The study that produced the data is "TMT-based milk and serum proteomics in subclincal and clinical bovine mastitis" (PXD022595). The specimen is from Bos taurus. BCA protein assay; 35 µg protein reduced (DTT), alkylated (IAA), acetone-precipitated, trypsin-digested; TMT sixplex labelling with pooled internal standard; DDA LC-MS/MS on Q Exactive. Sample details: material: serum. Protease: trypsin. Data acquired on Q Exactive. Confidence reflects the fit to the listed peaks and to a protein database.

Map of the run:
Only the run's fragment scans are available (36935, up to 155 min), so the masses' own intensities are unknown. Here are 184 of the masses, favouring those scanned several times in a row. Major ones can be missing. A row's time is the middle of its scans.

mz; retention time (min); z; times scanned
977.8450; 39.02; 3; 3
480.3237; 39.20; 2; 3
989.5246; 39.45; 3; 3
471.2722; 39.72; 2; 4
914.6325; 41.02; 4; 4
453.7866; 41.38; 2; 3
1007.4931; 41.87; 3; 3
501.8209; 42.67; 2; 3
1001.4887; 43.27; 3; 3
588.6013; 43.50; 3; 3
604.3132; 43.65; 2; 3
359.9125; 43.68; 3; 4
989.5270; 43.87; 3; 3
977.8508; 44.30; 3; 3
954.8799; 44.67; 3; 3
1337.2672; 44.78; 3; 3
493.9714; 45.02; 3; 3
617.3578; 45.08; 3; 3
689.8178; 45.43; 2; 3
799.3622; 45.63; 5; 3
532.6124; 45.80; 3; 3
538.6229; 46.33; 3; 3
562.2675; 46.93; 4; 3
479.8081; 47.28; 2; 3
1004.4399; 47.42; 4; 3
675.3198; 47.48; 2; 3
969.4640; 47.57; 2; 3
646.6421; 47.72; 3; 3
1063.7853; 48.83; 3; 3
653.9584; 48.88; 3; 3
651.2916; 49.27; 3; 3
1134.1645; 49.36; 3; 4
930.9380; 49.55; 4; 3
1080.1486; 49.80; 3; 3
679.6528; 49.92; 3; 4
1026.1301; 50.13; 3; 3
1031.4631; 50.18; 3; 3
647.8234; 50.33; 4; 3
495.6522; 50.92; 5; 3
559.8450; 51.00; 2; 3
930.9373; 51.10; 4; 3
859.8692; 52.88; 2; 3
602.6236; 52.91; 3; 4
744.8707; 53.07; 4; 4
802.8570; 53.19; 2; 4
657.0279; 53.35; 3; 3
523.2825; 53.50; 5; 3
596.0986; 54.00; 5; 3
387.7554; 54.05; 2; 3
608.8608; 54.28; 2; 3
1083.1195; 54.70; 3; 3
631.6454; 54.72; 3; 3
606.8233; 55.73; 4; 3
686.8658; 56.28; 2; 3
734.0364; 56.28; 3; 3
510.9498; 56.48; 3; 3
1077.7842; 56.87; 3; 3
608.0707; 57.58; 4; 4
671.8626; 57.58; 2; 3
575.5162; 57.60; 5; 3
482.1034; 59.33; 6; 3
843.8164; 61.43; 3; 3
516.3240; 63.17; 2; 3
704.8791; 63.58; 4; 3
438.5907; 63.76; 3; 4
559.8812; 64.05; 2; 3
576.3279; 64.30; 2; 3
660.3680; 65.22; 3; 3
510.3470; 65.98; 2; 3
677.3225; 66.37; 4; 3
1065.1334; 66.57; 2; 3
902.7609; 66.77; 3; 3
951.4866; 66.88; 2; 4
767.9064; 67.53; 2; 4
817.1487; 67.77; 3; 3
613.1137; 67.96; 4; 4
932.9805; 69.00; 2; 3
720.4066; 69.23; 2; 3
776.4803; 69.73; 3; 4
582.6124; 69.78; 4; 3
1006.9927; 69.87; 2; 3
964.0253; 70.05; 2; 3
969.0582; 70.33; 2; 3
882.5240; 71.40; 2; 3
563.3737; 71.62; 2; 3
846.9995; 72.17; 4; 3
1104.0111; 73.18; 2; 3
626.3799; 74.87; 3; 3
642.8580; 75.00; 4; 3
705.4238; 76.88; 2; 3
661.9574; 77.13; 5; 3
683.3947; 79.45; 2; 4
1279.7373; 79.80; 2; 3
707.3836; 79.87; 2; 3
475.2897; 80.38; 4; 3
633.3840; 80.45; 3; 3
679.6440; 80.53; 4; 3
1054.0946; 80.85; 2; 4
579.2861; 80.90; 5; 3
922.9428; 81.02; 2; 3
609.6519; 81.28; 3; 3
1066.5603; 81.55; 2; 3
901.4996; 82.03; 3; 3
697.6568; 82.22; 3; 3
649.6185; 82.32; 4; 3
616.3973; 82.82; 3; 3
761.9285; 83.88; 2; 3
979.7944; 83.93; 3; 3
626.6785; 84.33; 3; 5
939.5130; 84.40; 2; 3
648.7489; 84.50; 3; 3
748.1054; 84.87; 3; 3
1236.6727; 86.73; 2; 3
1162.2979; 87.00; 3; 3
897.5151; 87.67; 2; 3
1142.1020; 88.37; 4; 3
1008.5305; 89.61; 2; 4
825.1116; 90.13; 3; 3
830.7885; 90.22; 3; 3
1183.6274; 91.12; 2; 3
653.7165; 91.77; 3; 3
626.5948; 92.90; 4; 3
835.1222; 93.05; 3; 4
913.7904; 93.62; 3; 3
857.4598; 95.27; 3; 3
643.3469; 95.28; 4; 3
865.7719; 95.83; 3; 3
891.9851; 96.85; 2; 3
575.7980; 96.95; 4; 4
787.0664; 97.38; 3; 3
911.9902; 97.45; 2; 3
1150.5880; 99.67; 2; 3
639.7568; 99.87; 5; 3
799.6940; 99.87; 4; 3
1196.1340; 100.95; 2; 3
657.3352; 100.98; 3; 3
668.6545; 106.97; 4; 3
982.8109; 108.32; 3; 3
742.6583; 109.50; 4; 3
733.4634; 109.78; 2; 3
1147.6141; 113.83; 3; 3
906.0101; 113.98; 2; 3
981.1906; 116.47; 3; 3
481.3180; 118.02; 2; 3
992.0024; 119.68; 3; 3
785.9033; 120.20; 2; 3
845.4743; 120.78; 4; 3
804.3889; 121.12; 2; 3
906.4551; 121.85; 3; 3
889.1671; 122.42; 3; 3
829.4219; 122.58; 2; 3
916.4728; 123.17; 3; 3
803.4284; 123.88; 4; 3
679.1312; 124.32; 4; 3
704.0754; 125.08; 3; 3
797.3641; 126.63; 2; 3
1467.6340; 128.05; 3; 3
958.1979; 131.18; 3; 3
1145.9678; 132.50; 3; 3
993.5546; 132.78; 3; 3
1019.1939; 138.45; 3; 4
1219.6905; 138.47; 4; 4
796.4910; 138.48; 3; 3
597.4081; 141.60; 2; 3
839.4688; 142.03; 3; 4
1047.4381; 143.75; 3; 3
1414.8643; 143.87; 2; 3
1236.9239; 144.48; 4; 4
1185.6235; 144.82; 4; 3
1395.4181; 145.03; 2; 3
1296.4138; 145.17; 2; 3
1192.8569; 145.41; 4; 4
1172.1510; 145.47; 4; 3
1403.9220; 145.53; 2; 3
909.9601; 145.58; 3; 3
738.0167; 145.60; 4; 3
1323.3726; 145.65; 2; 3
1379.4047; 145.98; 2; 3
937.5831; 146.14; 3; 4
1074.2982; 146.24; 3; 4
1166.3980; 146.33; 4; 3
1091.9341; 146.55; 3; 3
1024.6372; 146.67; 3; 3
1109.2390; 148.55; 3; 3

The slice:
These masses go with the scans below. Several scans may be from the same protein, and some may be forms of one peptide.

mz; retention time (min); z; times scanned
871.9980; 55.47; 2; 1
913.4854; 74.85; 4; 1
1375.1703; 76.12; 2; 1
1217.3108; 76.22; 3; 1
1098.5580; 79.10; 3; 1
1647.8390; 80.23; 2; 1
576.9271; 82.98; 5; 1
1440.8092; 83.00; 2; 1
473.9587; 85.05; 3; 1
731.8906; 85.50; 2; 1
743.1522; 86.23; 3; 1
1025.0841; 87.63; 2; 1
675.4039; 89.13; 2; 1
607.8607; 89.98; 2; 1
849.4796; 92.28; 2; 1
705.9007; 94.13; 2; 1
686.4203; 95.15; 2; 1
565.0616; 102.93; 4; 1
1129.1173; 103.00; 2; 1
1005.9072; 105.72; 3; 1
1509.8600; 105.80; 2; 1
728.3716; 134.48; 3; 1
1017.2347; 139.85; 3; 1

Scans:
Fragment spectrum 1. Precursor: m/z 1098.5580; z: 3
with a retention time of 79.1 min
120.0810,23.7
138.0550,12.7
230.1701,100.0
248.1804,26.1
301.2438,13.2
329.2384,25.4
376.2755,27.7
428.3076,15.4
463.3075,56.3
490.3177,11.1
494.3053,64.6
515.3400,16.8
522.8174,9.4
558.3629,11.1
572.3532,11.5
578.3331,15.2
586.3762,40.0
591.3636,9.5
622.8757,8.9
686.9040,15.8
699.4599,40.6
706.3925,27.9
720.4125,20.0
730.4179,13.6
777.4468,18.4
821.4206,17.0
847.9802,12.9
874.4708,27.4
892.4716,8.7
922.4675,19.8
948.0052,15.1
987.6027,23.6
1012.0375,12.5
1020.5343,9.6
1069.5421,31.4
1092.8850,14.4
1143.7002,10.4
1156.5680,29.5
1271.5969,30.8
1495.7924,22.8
Candidate: [TMT6plex]-WK[TMT6plex]VDGVTQSSSNFQN[Deamidated]SFTDQDSK[TMT6plex] (strong, 90%); alternatively [TMT6plex]-WK[TMT6plex]VDGVTQSSSNFQNSFTDQDSK[TMT6plex] via the M+1 peak (very weak, 5%)
The extra dalton could be deamidation or an isotope peak.
Source protein: IGK protein (IGK, Q05B55)
Peaks accounted for under the best match: 376.2755 (y1) | 463.3075 (y2) | 578.3331 (y3) | 706.3925 (y4) | 821.4206 (y5) | 922.4675 (y6) | 1069.5421 (y7) | 1156.5680 (y8) | 1271.5969 (y9) | 987.6027 (b4) | 494.3053 (b4++) | 522.8174 (b5++) | 1143.7002 (b6) | 572.3532 (b6++) | 622.8757 (b7++) | 686.9040 (b8++) | 730.4179 (b9++) | 874.4708 (b12++) | 948.0052 (b13++) | 1012.0375 (b14++) | 1092.8850 (prec-NH3+++) | 120.0810 (immonium F) | 230.1701 (tag ion)

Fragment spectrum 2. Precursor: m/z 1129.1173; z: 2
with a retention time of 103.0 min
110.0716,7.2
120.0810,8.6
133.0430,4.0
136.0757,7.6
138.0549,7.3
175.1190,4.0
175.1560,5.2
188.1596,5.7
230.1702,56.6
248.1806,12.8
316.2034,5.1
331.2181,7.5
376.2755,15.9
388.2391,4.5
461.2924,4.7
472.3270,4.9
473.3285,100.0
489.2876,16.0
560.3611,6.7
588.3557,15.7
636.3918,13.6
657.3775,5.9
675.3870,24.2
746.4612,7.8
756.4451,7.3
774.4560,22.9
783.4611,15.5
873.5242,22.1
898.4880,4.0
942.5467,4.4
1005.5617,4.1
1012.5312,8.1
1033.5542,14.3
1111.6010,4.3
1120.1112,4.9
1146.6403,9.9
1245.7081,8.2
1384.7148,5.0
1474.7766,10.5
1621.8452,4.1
Candidate: [TMT6plex]-TGTVSVVC[Carbamidomethyl]LVNDFYPK[TMT6plex] (very strong, 99%)
Source protein: IGK protein (IGK, Q05B55)
Peaks accounted for: 376.2755 (y1) | 473.3285 (y2) | 636.3918 (y3) | 783.4611 (y4) | 898.4880 (y5) | 1012.5312 (y6) | 1111.6010 (y7) | 1384.7148 (y9) | 331.2181 (b1) | 388.2391 (b2) | 489.2876 (b3) | 588.3557 (b4) | 675.3870 (b5) | 774.4560 (b6) | 873.5242 (b7) | 1033.5542 (b8) | 1146.6403 (b9) | 1245.7081 (b10) | 1474.7766 (b12) | 1621.8452 (b13) | 657.3775 (b5-H2O) | 756.4451 (b6-H2O) | 461.2924 (a3) | 560.3611 (a4) | 746.4612 (a6) | 1005.5617 (a8) | 1120.1112 (prec-H2O++) | 120.0810 (immonium F) | 133.0430 (immonium C(cam)) | 136.0757 (immonium Y) | 230.1702 (tag ion)

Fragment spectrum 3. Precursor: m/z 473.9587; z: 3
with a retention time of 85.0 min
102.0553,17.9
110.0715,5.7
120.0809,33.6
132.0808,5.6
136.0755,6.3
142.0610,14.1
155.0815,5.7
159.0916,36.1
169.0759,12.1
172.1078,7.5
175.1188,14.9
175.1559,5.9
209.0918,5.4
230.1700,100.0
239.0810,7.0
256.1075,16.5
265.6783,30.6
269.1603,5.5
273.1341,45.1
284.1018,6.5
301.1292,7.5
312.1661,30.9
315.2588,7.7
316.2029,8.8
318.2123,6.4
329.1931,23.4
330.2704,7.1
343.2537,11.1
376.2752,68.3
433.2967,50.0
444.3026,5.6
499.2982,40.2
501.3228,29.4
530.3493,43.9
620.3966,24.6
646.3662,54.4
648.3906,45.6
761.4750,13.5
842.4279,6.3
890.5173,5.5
Candidate: [TMT6plex]-ITGFLEPGK[TMT6plex] (very strong, 99%)
Source protein: Lipopolysaccharide-binding protein (LBP, Q2TBI0)
Peaks accounted for: 376.2752 (y1) | 433.2967 (y2) | 530.3493 (y3) | 265.6783 (y3++) | 343.2537 (b1) | 444.3026 (b2) | 501.3228 (b3) | 648.3906 (b4) | 761.4750 (b5) | 890.5173 (b6) | 315.2588 (a1) | 620.3966 (a4) | 102.0553 (immonium E) | 120.0809 (immonium F) | 230.1700 (tag ion)

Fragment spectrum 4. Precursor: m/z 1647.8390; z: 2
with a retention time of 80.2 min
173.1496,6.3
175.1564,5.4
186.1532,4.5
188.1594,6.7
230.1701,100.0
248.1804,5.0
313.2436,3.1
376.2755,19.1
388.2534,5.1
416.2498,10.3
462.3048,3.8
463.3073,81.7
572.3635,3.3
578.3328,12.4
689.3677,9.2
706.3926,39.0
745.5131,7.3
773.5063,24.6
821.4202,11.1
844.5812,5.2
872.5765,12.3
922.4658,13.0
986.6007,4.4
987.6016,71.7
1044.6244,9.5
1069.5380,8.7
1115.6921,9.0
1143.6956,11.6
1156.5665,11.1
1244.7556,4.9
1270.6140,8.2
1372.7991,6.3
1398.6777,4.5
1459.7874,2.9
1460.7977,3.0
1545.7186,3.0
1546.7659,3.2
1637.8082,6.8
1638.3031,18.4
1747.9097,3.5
Candidate: [TMT6plex]-WK[TMT6plex]VDGVTQSSSNFQNSFTDQDSK[TMT6plex] via the M+2 peak (very strong, 98%)
Source protein: IGK protein (IGK, Q05B55)
Peaks accounted for: 376.2755 (y1) | 463.3073 (y2) | 578.3328 (y3) | 706.3926 (y4) | 821.4202 (y5) | 922.4658 (y6) | 1069.5380 (y7) | 1156.5665 (y8) | 1270.6140 (y9) | 1398.6777 (y10) | 416.2498 (b1) | 773.5063 (b2) | 872.5765 (b3) | 987.6016 (b4) | 1044.6244 (b5) | 1143.6956 (b6) | 1372.7991 (b8) | 689.3677 (y4-NH3) | 388.2534 (a1) | 745.5131 (a2) | 844.5812 (a3) | 1115.6921 (a6) | 572.3635 (internal K[TMT6plex]VD) | 230.1701 (tag ion)

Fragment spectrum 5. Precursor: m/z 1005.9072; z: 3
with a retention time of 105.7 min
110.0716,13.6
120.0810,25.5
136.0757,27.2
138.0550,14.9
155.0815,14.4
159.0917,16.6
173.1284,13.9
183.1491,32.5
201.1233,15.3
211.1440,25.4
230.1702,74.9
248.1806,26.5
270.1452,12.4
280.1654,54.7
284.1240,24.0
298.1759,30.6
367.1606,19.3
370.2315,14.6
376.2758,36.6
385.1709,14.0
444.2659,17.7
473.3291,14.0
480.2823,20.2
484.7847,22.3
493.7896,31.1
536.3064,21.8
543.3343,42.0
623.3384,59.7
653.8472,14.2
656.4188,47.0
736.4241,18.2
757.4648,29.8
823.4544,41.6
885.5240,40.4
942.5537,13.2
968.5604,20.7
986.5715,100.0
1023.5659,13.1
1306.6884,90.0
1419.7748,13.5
Candidate: [TMT6plex]-DVVLTQTPLSLSVIPGETVTISC[Carbamidomethyl]K[TMT6plex] (strong, 90%)
Source protein: IGK protein (IGK, Q05B55)
Peaks accounted for: 376.2758 (y1) | 536.3064 (y2) | 623.3384 (y3) | 736.4241 (y4) | 444.2659 (b2) | 543.3343 (b3) | 656.4188 (b4) | 757.4648 (b5) | 885.5240 (b6) | 986.5715 (b7) | 968.5604 (b7-H2O) | 280.1654 (internal PLS-H2O) | 284.1240 (internal PGE) | 298.1759 (internal PLS) | 385.1709 (internal PGET) | 230.1702 (tag ion)

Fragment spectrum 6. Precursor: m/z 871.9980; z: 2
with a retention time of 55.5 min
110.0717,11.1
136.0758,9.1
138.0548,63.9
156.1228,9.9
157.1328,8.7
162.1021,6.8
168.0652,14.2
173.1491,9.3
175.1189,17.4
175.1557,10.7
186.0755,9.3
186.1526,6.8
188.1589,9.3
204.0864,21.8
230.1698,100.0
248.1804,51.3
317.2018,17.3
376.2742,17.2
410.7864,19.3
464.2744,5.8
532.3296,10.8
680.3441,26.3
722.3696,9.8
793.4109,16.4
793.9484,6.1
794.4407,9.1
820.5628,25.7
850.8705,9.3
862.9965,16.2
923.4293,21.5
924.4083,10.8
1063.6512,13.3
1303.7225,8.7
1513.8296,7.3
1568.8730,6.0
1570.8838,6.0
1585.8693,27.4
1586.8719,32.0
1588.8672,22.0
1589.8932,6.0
Candidate: [TMT6plex]-SFTDQDSK[TMT6plex]K[TMT6plex] (very strong, 98%)
Source protein: IGK protein (IGK, Q05B55)
Peaks accounted for: 376.2742 (y1) | 820.5628 (y3) | 1063.6512 (y5) | 532.3296 (y5++) | 317.2018 (b1) | 464.2744 (b2) | 680.3441 (b4) | 923.4293 (b6) | 862.9965 (prec-H2O++) | 230.1698 (tag ion)

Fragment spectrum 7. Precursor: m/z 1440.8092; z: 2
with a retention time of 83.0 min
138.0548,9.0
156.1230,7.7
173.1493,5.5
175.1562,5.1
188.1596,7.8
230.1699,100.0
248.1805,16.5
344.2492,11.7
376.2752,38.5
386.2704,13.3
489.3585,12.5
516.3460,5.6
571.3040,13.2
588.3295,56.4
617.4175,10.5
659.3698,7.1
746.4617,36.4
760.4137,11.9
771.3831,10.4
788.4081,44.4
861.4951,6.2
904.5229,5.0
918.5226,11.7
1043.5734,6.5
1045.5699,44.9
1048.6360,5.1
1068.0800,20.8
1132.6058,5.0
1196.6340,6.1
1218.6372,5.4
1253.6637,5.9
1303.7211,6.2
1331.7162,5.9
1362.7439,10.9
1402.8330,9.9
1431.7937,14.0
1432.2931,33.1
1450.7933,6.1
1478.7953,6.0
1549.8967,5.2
Candidate: [TMT6plex]-RSDAEPSVFLFK[TMT6plex]PSDEQLK[TMT6plex] (very strong, 99%)
Source protein: IGK protein (IGK, Q05B55)
Peaks accounted for: 376.2752 (y1) | 489.3585 (y2) | 617.4175 (y3) | 746.4617 (y4) | 861.4951 (y5) | 1045.5699 (y7) | 1402.8330 (y8) | 1549.8967 (y9) | 386.2704 (b1) | 588.3295 (b3) | 659.3698 (b4) | 788.4081 (b5) | 1218.6372 (b9) | 1331.7162 (b10) | 1478.7953 (b11) | 918.5226 (b12++) | 1068.0800 (b15++) | 1132.6058 (b16++) | 1196.6340 (b17++) | 571.3040 (b3-NH3) | 771.3831 (b5-NH3) | 760.4137 (a5) | 1303.7211 (a10) | 1450.7933 (a11) | 1431.7937 (prec-H2O++) | 1432.2931 (prec-NH3++) | 230.1699 (tag ion)

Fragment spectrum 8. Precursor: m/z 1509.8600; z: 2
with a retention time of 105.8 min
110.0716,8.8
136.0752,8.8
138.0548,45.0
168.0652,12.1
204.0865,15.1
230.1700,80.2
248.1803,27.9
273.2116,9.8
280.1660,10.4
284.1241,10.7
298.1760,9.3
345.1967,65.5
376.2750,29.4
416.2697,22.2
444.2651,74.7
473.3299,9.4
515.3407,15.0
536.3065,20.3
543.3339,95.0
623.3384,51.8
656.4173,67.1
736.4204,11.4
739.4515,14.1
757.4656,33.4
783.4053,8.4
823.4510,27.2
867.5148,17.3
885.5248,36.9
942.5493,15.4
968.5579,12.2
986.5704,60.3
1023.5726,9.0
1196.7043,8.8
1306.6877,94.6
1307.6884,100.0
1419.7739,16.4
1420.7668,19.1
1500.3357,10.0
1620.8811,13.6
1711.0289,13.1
Candidate: [TMT6plex]-DVVLTQTPLSLSVIPGETVTISC[Carbamidomethyl]K[TMT6plex] via the M+3 peak (very strong, 98%)
Source protein: IGK protein (IGK, Q05B55)
Peaks accounted for: 376.2750 (y1) | 536.3065 (y2) | 623.3384 (y3) | 736.4204 (y4) | 345.1967 (b1) | 444.2651 (b2) | 543.3339 (b3) | 656.4173 (b4) | 757.4656 (b5) | 885.5248 (b6) | 986.5704 (b7) | 1196.7043 (b9) | 739.4515 (b5-H2O) | 867.5148 (b6-H2O) | 968.5579 (b7-H2O) | 416.2697 (a2) | 515.3407 (a3) | 280.1660 (internal PLS-H2O) | 284.1241 (internal PGE) | 298.1760 (internal PLS) | 230.1700 (tag ion)

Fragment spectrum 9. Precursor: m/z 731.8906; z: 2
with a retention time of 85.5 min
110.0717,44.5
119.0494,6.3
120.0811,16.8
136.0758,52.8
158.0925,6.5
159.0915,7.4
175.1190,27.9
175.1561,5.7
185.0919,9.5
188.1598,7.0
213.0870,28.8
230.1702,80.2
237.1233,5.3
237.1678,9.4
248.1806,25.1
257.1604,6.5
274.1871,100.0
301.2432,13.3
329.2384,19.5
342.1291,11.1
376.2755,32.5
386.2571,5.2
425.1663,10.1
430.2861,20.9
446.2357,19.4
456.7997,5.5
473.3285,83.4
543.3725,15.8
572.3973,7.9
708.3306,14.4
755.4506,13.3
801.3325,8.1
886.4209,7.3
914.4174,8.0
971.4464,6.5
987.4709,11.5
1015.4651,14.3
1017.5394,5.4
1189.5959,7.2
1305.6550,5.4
Candidate: [TMT6plex]-VTLPDFN[Deamidated]GDVR (very strong, 98%)
Source protein: Lipopolysaccharide-binding protein (LBP, Q2TBI0)
Peaks accounted for: 175.1190 (y1) | 274.1871 (y2) | 446.2357 (y4) | 708.3306 (y6) | 329.2384 (b1) | 430.2861 (b2) | 543.3725 (b3) | 755.4506 (b5) | 1017.5394 (b7) | 1189.5959 (b9) | 158.0925 (y1-NH3) | 257.1604 (y2-NH3) | 301.2432 (a1) | 120.0811 (immonium F) | 230.1702 (tag ion)

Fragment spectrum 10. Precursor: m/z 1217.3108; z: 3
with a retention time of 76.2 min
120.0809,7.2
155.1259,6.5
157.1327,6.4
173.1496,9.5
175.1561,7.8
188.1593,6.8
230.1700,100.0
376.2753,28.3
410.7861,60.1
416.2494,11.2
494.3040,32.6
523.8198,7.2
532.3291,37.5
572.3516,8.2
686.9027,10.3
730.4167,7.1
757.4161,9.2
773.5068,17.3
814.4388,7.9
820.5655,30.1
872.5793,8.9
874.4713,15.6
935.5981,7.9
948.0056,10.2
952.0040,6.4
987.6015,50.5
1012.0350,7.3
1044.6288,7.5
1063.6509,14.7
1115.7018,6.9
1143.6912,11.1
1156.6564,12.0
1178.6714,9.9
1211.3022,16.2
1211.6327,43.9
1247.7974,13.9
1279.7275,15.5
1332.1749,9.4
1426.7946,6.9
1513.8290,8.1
Against scan 6, this peptide measures about 1906.93 Da heavier. The peaks in common include scan 6's y1, y3, y5 and y5++.
Candidate: [TMT6plex]-WK[TMT6plex]VDGVTQSSSNFQNSFTDQDSK[TMT6plex]K[TMT6plex] (very strong, 99%)
Source protein: IGK protein (IGK, Q05B55)
Peaks accounted for: 376.2753 (y1) | 820.5655 (y3) | 410.7861 (y3++) | 935.5981 (y4) | 1063.6509 (y5) | 532.3291 (y5++) | 1178.6714 (y6) | 1279.7275 (y7) | 1426.7946 (y8) | 1513.8290 (y9) | 757.4161 (y9++) | 814.4388 (y10++) | 952.0040 (y12++) | 1332.1749 (y20++) | 416.2494 (b1) | 773.5068 (b2) | 872.5793 (b3) | 987.6015 (b4) | 494.3040 (b4++) | 1044.6288 (b5) | 1143.6912 (b6) | 572.3516 (b6++) | 686.9027 (b8++) | 730.4167 (b9++) | 874.4713 (b12++) | 948.0056 (b13++) | 1012.0350 (b14++) | 523.8198 (y5-NH3++) | 1115.7018 (a6) | 1211.3022 (prec-H2O+++) | 1211.6327 (prec-NH3+++) | 120.0809 (immonium F) | 230.1700 (tag ion)

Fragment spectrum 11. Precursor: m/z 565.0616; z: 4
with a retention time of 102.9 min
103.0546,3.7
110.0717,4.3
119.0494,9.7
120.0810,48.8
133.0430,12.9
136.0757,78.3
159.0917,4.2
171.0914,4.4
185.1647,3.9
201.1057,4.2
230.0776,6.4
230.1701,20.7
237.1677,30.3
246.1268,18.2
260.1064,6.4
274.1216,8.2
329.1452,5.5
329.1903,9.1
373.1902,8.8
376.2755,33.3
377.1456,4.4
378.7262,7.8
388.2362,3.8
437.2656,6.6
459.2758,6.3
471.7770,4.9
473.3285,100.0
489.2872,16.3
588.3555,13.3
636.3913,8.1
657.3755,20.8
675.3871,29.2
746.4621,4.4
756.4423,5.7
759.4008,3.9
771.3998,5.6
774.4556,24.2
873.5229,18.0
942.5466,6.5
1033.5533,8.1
Same neutral mass as scan 2, in a different charge state and at about the same time. Shared peaks include that scan's b4, b5, b6, b7, b8, y1, y2 and y3.
Candidate: [TMT6plex]-TGTVSVVC[Carbamidomethyl]LVNDFYPK[TMT6plex] (very strong, 99%)
Source protein: IGK protein (IGK, Q05B55)
Peaks accounted for: 376.2755 (y1) | 473.3285 (y2) | 237.1677 (y2++) | 636.3913 (y3) | 388.2362 (b2) | 489.2872 (b3) | 588.3555 (b4) | 675.3871 (b5) | 774.4556 (b6) | 873.5229 (b7) | 1033.5533 (b8) | 657.3755 (b5-H2O) | 756.4423 (b6-H2O) | 746.4621 (a6) | 230.0776 (internal ND) | 246.1268 (internal C[Carbamidomethyl]L-CO) | 260.1064 (internal VC[Carbamidomethyl]) | 274.1216 (internal C[Carbamidomethyl]L) | 329.1452 (internal VND) | 373.1902 (internal VC[Carbamidomethyl]L) | 377.1456 (internal NDF) | 120.0810 (immonium F) | 133.0430 (immonium C(cam)) | 136.0757 (immonium Y) | 230.1701 (tag ion)

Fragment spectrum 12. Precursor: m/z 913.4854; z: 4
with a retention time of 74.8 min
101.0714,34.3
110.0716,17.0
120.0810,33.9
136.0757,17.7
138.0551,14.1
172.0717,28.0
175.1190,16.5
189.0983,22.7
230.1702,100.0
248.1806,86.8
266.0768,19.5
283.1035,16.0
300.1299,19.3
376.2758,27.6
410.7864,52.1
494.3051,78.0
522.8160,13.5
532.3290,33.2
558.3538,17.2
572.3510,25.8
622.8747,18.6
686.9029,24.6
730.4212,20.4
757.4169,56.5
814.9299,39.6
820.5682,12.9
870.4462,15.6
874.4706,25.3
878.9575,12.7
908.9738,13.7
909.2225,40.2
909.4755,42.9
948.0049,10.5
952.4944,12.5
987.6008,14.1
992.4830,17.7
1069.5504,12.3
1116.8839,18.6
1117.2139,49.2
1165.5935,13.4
Compared with scan 10, this peptide measures about 1.00 Da heavier. Shared peaks include that scan's b9++, b12++, b13++, y1, y3, y3++, y5++ and y9++. Shifted by that mass, divided by the ion's charge: that scan's y10++ to 814.9299, y12++ to 952.4944.
Candidate: [TMT6plex]-WK[TMT6plex]VDGVTQSSSNFQN[Deamidated]SFTDQDSK[TMT6plex]K[TMT6plex] (strong, 95%)
Source protein: IGK protein (IGK, Q05B55)
Peaks accounted for: 376.2758 (y1) | 820.5682 (y3) | 410.7864 (y3++) | 532.3290 (y5++) | 757.4169 (y9++) | 814.9299 (y10++) | 878.9575 (y11++) | 952.4944 (y12++) | 987.6008 (b4) | 494.3051 (b4++) | 522.8160 (b5++) | 572.3510 (b6++) | 622.8747 (b7++) | 686.9029 (b8++) | 730.4212 (b9++) | 874.4706 (b12++) | 948.0049 (b13++) | 1069.5504 (b15++) | 870.4462 (y11-NH3++) | 908.9738 (prec-H2O++++) | 909.2225 (prec-NH3++++) | 101.0714 (immonium Q) | 120.0810 (immonium F) | 230.1702 (tag ion) | 909.4755 (prec-NH3++++ isotope)

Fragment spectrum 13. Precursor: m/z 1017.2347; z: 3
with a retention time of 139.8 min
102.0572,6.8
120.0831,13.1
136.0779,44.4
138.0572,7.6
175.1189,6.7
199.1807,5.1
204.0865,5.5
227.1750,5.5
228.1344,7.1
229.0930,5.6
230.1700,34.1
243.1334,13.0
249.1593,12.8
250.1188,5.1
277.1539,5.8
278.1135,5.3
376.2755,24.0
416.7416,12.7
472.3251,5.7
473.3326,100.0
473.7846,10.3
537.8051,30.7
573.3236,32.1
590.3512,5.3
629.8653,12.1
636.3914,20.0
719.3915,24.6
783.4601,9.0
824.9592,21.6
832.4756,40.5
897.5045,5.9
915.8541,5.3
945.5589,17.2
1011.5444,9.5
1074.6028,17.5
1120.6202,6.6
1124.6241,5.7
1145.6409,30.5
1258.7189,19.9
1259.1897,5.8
Candidate: [TMT6plex]-FNVELLEALLNYYLLNNFYPK[TMT6plex] via the M+1 peak (very strong, 99%)
Source protein: Lipopolysaccharide-binding protein (LBP, Q2TBI0)
Peaks accounted for: 376.2755 (y1) | 473.3326 (y2) | 636.3914 (y3) | 783.4601 (y4) | 897.5045 (y5) | 1011.5444 (y6) | 1124.6241 (y7) | 590.3512 (b3) | 719.3915 (b4) | 832.4756 (b5) | 945.5589 (b6) | 1074.6028 (b7) | 1145.6409 (b8) | 1258.7189 (b9) | 573.3236 (b3-NH3) | 199.1807 (internal LL-CO) | 227.1750 (internal LL) | 228.1344 (internal LN) | 229.0930 (internal NN) | 243.1334 (internal EL) | 249.1593 (internal YL-CO) | 250.1188 (internal NY-CO) | 277.1539 (internal YL) | 278.1135 (internal NY) | 120.0831 (immonium F) | 136.0779 (immonium Y) | 230.1700 (tag ion)

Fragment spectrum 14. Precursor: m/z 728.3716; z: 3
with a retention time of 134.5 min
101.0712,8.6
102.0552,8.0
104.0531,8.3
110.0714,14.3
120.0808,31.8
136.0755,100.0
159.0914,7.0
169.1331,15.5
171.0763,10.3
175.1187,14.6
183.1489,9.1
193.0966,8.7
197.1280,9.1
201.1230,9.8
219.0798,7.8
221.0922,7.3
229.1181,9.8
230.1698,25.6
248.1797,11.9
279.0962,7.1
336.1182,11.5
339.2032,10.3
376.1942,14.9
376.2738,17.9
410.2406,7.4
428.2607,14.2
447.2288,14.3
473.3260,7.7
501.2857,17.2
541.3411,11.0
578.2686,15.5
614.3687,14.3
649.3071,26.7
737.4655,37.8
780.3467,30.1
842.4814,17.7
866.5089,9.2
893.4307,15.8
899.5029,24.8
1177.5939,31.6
Candidate: [TMT6plex]-DGVIDLGYDLLMAMAGGSR (very strong, 99%)
Source protein: Apolipoprotein F (APOF, A0ABZ3NNH3)
Peaks accounted for: 175.1187 (y1) | 376.1942 (y4) | 447.2288 (y5) | 578.2686 (y6) | 649.3071 (y7) | 780.3467 (y8) | 893.4307 (y9) | 501.2857 (b3) | 614.3687 (b4) | 842.4814 (b6) | 899.5029 (b7) | 1177.5939 (b9) | 193.0966 (internal GY-CO) | 201.1230 (internal ID-CO) | 221.0922 (internal GY) | 229.1181 (internal ID) | 279.0962 (internal YD) | 336.1182 (internal GYD) | 104.0531 (immonium M) | 136.0755 (immonium Y) | 230.1698 (tag ion)

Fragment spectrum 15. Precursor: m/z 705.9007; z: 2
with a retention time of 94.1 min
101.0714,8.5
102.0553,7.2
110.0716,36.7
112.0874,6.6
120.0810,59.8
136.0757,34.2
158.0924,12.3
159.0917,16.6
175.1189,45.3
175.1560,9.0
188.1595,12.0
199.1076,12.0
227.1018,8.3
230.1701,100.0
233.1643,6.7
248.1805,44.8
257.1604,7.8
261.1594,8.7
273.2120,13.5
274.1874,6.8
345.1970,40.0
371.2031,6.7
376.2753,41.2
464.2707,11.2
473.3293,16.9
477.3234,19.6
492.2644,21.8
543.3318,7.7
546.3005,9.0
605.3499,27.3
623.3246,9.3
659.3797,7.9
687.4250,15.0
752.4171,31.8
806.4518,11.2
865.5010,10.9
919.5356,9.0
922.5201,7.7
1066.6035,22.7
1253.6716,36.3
Candidate: [TMT6plex]-DFLFLGTNVR (very strong, 99%)
Source protein: Lipopolysaccharide-binding protein (LBP, Q2TBI0)
Peaks accounted for: 175.1189 (y1) | 274.1874 (y2) | 546.3005 (y5) | 659.3797 (y6) | 806.4518 (y7) | 919.5356 (y8) | 1066.6035 (y9) | 345.1970 (b1) | 492.2644 (b2) | 605.3499 (b3) | 752.4171 (b4) | 865.5010 (b5) | 922.5201 (b6) | 158.0924 (y1-NH3) | 257.1604 (y2-NH3) | 371.2031 (y3-NH3) | 464.2707 (a2) | 233.1643 (internal FL-CO) | 261.1594 (internal FL) | 112.0874 (immonium R-NH3) | 120.0810 (immonium F) | 230.1701 (tag ion)

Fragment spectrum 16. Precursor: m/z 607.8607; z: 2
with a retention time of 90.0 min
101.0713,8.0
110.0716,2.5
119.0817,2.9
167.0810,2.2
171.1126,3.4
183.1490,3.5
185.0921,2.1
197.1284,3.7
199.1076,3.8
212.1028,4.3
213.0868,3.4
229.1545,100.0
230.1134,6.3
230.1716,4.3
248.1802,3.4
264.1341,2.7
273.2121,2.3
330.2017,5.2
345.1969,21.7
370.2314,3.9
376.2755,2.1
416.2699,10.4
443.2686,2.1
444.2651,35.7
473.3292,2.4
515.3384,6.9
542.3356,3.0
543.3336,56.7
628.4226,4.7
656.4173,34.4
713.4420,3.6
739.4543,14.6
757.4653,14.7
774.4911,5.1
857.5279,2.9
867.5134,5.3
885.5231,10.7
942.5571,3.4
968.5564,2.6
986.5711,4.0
Against scan 5, the neutral mass is about 1800.99 Da lighter. Shared peaks include that scan's b2, b3, b4, b5, b6 and b7.
Candidate: [TMT6plex]-DVVLTQTPL (very strong, 99%)
Source protein: IGK protein (IGK, Q05B55)
Peaks accounted for: 229.1545 (y2) | 330.2017 (y3) | 345.1969 (b1) | 444.2651 (b2) | 543.3336 (b3) | 656.4173 (b4) | 757.4653 (b5) | 885.5231 (b6) | 986.5711 (b7) | 739.4543 (b5-H2O) | 867.5134 (b6-H2O) | 968.5564 (b7-H2O) | 416.2699 (a2) | 515.3384 (a3) | 628.4226 (a4) | 857.5279 (a6) | 171.1126 (internal TP-CO) | 199.1076 (internal TP) | 212.1028 (internal TQ-H2O) | 230.1134 (internal TQ) | 101.0713 (immonium Q) | 230.1716 (tag ion)

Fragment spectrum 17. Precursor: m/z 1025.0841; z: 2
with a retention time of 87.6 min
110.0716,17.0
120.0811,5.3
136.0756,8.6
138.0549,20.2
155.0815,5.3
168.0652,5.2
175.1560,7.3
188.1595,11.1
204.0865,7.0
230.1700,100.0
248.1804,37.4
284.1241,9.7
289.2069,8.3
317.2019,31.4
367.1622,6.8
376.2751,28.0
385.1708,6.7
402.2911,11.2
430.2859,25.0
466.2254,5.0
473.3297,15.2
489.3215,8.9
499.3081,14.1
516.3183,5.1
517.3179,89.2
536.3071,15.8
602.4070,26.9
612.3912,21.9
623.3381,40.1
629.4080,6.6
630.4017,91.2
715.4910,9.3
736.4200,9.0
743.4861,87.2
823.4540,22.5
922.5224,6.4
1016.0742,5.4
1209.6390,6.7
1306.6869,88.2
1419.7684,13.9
Candidate: [TMT6plex]-SLSIVPGETVTISC[Carbamidomethyl]K[TMT6plex] (moderate, 65%); alternatively [TMT6plex]-SLSVIPGETVTISC[Carbamidomethyl]K[TMT6plex] (very weak, 10%)
These differ by one swap of neighbours.
Peaks accounted for under the best match: 376.2751 (y1) | 536.3071 (y2) | 623.3381 (y3) | 736.4200 (y4) | 1419.7684 (y11) | 317.2019 (b1) | 430.2859 (b2) | 517.3179 (b3) | 630.4017 (b4) | 499.3081 (b3-H2O) | 612.3912 (b4-H2O) | 289.2069 (a1) | 402.2911 (a2) | 489.3215 (a3) | 602.4070 (a4) | 1016.0742 (prec-H2O++) | 155.0815 (internal PG) | 284.1241 (internal PGE) | 385.1708 (internal PGET) | 230.1700 (tag ion)

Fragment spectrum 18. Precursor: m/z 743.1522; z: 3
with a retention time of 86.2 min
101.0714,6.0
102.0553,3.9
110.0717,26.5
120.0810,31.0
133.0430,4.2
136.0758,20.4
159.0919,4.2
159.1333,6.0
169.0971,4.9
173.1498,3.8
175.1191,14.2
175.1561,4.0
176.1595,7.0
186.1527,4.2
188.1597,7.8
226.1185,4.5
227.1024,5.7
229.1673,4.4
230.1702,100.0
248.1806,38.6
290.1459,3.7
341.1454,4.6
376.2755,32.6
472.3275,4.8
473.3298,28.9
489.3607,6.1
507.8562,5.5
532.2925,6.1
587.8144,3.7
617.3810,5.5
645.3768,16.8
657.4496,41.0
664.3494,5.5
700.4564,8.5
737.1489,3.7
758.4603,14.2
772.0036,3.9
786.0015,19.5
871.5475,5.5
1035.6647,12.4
Candidate: [TMT6plex]-GSTGLIIGTALK[TMT6plex]PALK[TMT6plex] (very strong, 99%)
Source protein: Apolipoprotein F (APOF, A0ABZ3NNH3)
Peaks accounted for: 376.2755 (y1) | 489.3607 (y2) | 657.4496 (y4) | 507.8562 (y5++) | 532.2925 (b4) | 645.3768 (b5) | 758.4603 (b6) | 871.5475 (b7) | 786.0015 (b12++) | 617.3810 (a5) | 737.1489 (prec-H2O+++) | 230.1702 (tag ion)

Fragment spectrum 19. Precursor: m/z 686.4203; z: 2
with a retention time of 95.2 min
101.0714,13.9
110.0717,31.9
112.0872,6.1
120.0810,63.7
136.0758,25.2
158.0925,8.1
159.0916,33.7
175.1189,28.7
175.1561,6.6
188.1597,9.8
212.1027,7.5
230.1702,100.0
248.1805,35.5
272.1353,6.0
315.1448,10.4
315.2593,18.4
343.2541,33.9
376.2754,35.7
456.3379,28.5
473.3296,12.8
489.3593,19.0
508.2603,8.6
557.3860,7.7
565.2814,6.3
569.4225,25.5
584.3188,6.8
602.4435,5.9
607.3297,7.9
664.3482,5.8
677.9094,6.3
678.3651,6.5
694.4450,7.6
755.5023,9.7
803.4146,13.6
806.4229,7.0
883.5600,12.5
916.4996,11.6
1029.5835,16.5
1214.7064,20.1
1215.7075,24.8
Candidate: [TMT6plex]-LLIWQISNR (very strong, 99%)
Source protein: IGK protein (IGK, Q05B55)
Peaks accounted for: 175.1189 (y1) | 803.4146 (y6) | 916.4996 (y7) | 1029.5835 (y8) | 343.2541 (b1) | 456.3379 (b2) | 569.4225 (b3) | 755.5023 (b4) | 883.5600 (b5) | 158.0925 (y1-NH3) | 272.1353 (y2-NH3) | 315.2593 (a1) | 677.9094 (prec-NH3++) | 101.0714 (immonium Q) | 112.0872 (immonium R-NH3) | 159.0916 (immonium W) | 230.1702 (tag ion)

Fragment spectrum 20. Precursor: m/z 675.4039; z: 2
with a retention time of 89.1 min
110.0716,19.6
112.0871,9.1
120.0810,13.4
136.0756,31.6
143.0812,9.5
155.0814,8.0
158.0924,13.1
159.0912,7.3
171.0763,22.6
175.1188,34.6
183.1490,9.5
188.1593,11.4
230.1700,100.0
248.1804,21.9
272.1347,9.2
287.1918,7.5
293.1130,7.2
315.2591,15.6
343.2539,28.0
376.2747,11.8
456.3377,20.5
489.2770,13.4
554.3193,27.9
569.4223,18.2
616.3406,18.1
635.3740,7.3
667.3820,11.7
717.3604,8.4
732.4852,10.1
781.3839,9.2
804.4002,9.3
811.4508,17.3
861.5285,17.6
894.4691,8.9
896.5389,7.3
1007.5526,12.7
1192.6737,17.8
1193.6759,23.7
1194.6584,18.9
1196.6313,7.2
Candidate: [TMT6plex]-LLIYQ[Deamidated]ISNR (very strong, 99%)
Source protein: a variant or close relative of IGK protein (IGK, Q05B55)
Peaks accounted for: 175.1188 (y1) | 489.2770 (y4) | 781.3839 (y6) | 894.4691 (y7) | 1007.5526 (y8) | 343.2539 (b1) | 456.3377 (b2) | 569.4223 (b3) | 732.4852 (b4) | 861.5285 (b5) | 158.0924 (y1-NH3) | 272.1347 (y2-NH3) | 315.2591 (a1) | 112.0871 (immonium R-NH3) | 136.0756 (immonium Y) | 230.1700 (tag ion)

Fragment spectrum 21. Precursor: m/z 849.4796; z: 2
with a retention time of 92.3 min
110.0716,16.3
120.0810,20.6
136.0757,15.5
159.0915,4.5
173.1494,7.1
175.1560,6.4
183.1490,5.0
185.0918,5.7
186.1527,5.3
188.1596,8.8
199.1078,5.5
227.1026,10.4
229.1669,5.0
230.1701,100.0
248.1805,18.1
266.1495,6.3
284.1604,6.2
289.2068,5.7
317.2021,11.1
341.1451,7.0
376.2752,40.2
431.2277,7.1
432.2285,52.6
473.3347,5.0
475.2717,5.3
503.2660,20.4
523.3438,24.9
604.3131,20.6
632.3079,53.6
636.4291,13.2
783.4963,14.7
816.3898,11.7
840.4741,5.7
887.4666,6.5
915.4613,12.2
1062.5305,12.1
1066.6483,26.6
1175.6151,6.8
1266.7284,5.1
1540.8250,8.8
Candidate: [TMT6plex]-SDAEPSVFLFK[TMT6plex] (very strong, 99%)
Source protein: IGK protein (IGK, Q05B55)
Peaks accounted for: 376.2752 (y1) | 523.3438 (y2) | 636.4291 (y3) | 783.4963 (y4) | 1066.6483 (y7) | 1266.7284 (y9) | 317.2021 (b1) | 432.2285 (b2) | 503.2660 (b3) | 632.3079 (b4) | 816.3898 (b6) | 915.4613 (b7) | 1062.5305 (b8) | 1175.6151 (b9) | 289.2068 (a1) | 475.2717 (a3) | 604.3131 (a4) | 887.4666 (a7) | 840.4741 (prec-H2O++) | 185.0918 (internal PS) | 199.1078 (internal EP-CO) | 227.1026 (internal EP) | 266.1495 (internal PSV-H2O) | 284.1604 (internal PSV) | 431.2277 (internal PSVF) | 120.0810 (immonium F) | 230.1701 (tag ion)

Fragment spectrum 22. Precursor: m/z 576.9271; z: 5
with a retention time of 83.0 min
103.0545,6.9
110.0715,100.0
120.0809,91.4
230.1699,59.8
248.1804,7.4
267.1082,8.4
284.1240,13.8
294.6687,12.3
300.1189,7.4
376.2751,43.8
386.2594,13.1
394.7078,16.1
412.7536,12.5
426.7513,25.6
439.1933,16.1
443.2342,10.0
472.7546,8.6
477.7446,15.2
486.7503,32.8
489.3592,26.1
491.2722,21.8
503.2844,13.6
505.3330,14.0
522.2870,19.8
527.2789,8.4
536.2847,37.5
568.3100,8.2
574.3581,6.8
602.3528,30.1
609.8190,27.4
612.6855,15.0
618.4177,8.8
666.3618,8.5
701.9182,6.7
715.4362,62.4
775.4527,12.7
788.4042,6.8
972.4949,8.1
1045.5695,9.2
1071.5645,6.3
Same neutral mass as scan 7, at another charge and at about the same time. Shared peaks include scan 7's b5, y1, y2 and y7.
Candidate: [TMT6plex]-RSDAEPSVFLFK[TMT6plex]PSDEQLK[TMT6plex] (very strong, 99%)
Source protein: IGK protein (IGK, Q05B55)
Peaks accounted for: 376.2751 (y1) | 489.3592 (y2) | 1045.5695 (y7) | 701.9182 (y8++) | 775.4527 (y9++) | 294.6687 (b3++) | 788.4042 (b5) | 394.7078 (b5++) | 443.2342 (b6++) | 972.4949 (b7) | 486.7503 (b7++) | 1071.5645 (b8) | 536.2847 (b8++) | 609.8190 (b9++) | 666.3618 (b10++) | 612.6855 (b12+++) | 477.7446 (b7-H2O++) | 527.2789 (b8-H2O++) | 300.1189 (internal PSD) | 505.3330 (internal FK[TMT6plex]) | 618.4177 (internal LFK[TMT6plex]) | 120.0809 (immonium F) | 230.1699 (tag ion)

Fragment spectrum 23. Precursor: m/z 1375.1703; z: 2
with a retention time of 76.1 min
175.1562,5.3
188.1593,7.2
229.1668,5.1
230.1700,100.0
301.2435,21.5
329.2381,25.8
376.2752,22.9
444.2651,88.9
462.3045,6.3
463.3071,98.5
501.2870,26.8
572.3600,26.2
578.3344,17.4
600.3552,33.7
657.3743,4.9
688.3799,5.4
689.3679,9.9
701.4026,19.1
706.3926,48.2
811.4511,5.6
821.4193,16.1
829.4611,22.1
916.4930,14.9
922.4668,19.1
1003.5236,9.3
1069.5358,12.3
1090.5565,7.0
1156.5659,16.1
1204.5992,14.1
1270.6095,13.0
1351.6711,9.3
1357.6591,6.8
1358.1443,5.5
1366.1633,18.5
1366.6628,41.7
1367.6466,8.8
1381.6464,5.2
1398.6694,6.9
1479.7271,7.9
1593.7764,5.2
Against scan 1, this peptide measures about 544.33 Da lighter. The peaks in common include scan 1's y1, y2, y3, y4, y5, y6, y7 and y8.
Candidate: [TMT6plex]-VDGVTQSSSNFQNSFTDQDSK[TMT6plex] (very strong, 99%)
Source protein: IGK protein (IGK, Q05B55)
Peaks accounted for: 376.2752 (y1) | 463.3071 (y2) | 578.3344 (y3) | 706.3926 (y4) | 821.4193 (y5) | 922.4668 (y6) | 1069.5358 (y7) | 1156.5659 (y8) | 1270.6095 (y9) | 1398.6694 (y10) | 329.2381 (b1) | 444.2651 (b2) | 501.2870 (b3) | 600.3552 (b4) | 701.4026 (b5) | 829.4611 (b6) | 916.4930 (b7) | 1003.5236 (b8) | 1090.5565 (b9) | 1204.5992 (b10) | 1351.6711 (b11) | 1479.7271 (b12) | 1593.7764 (b13) | 688.3799 (y4-H2O) | 689.3679 (y4-NH3) | 1381.6464 (y10-NH3) | 811.4511 (b6-H2O) | 301.2435 (a1) | 572.3600 (a4) | 1366.1633 (prec-H2O++) | 1366.6628 (prec-NH3++) | 230.1700 (tag ion)

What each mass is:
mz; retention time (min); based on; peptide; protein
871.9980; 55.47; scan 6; [TMT6plex]-SFTDQDSK[TMT6plex]K[TMT6plex]; IGK
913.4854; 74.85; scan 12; [TMT6plex]-WK[TMT6plex]VDGVTQSSSNFQN[Deamidated]SFTDQDSK[TMT6plex]K[TMT6plex]; IGK
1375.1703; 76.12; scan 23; [TMT6plex]-VDGVTQSSSNFQNSFTDQDSK[TMT6plex]; IGK
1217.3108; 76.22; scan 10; [TMT6plex]-WK[TMT6plex]VDGVTQSSSNFQNSFTDQDSK[TMT6plex]K[TMT6plex]; IGK
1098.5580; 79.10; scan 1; [TMT6plex]-WK[TMT6plex]VDGVTQSSSNFQN[Deamidated]SFTDQDSK[TMT6plex]; IGK
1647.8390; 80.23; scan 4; [TMT6plex]-WK[TMT6plex]VDGVTQSSSNFQNSFTDQDSK[TMT6plex] via the M+2 peak; IGK
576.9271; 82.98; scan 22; [TMT6plex]-RSDAEPSVFLFK[TMT6plex]PSDEQLK[TMT6plex]; IGK
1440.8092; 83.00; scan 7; [TMT6plex]-RSDAEPSVFLFK[TMT6plex]PSDEQLK[TMT6plex]; IGK
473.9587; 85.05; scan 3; [TMT6plex]-ITGFLEPGK[TMT6plex]; LBP
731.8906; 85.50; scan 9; [TMT6plex]-VTLPDFN[Deamidated]GDVR; LBP
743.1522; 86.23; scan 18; [TMT6plex]-GSTGLIIGTALK[TMT6plex]PALK[TMT6plex]; APOF
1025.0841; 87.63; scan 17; [TMT6plex]-SLSIVPGETVTISC[Carbamidomethyl]K[TMT6plex] (uncertain); -
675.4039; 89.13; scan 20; [TMT6plex]-LLIYQ[Deamidated]ISNR; a variant or close relative of IGK
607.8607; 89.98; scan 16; [TMT6plex]-DVVLTQTPL; IGK
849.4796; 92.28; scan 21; [TMT6plex]-SDAEPSVFLFK[TMT6plex]; IGK
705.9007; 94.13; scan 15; [TMT6plex]-DFLFLGTNVR; LBP
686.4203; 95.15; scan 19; [TMT6plex]-LLIWQISNR; IGK
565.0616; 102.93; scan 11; [TMT6plex]-TGTVSVVC[Carbamidomethyl]LVNDFYPK[TMT6plex]; IGK
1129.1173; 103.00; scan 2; [TMT6plex]-TGTVSVVC[Carbamidomethyl]LVNDFYPK[TMT6plex]; IGK
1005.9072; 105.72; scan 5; [TMT6plex]-DVVLTQTPLSLSVIPGETVTISC[Carbamidomethyl]K[TMT6plex]; IGK
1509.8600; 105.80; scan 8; [TMT6plex]-DVVLTQTPLSLSVIPGETVTISC[Carbamidomethyl]K[TMT6plex] via the M+3 peak; IGK
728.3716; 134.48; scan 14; [TMT6plex]-DGVIDLGYDLLMAMAGGSR; APOF
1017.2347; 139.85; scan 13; [TMT6plex]-FNVELLEALLNYYLLNNFYPK[TMT6plex] via the M+1 peak; LBP

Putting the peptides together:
- Scans 1, 2, 4, 5, 6, 7, 8, 10, 11, 12, 16, 19, 20, 21, 22 and 23: 11 peptides of IGK protein (IGK, Q05B55) or of its close relatives.
- Scans 3, 9, 13 and 15: 4 peptides of Lipopolysaccharide-binding protein (LBP, Q2TBI0). These scans cover residues 57-67, 398-406, 419-439 and 468-477 of its 481 residues.
- Scans 14 and 18: 2 peptides of Apolipoprotein F (APOF, A0ABZ3NNH3). These scans cover residues 239-273 of its 348 residues.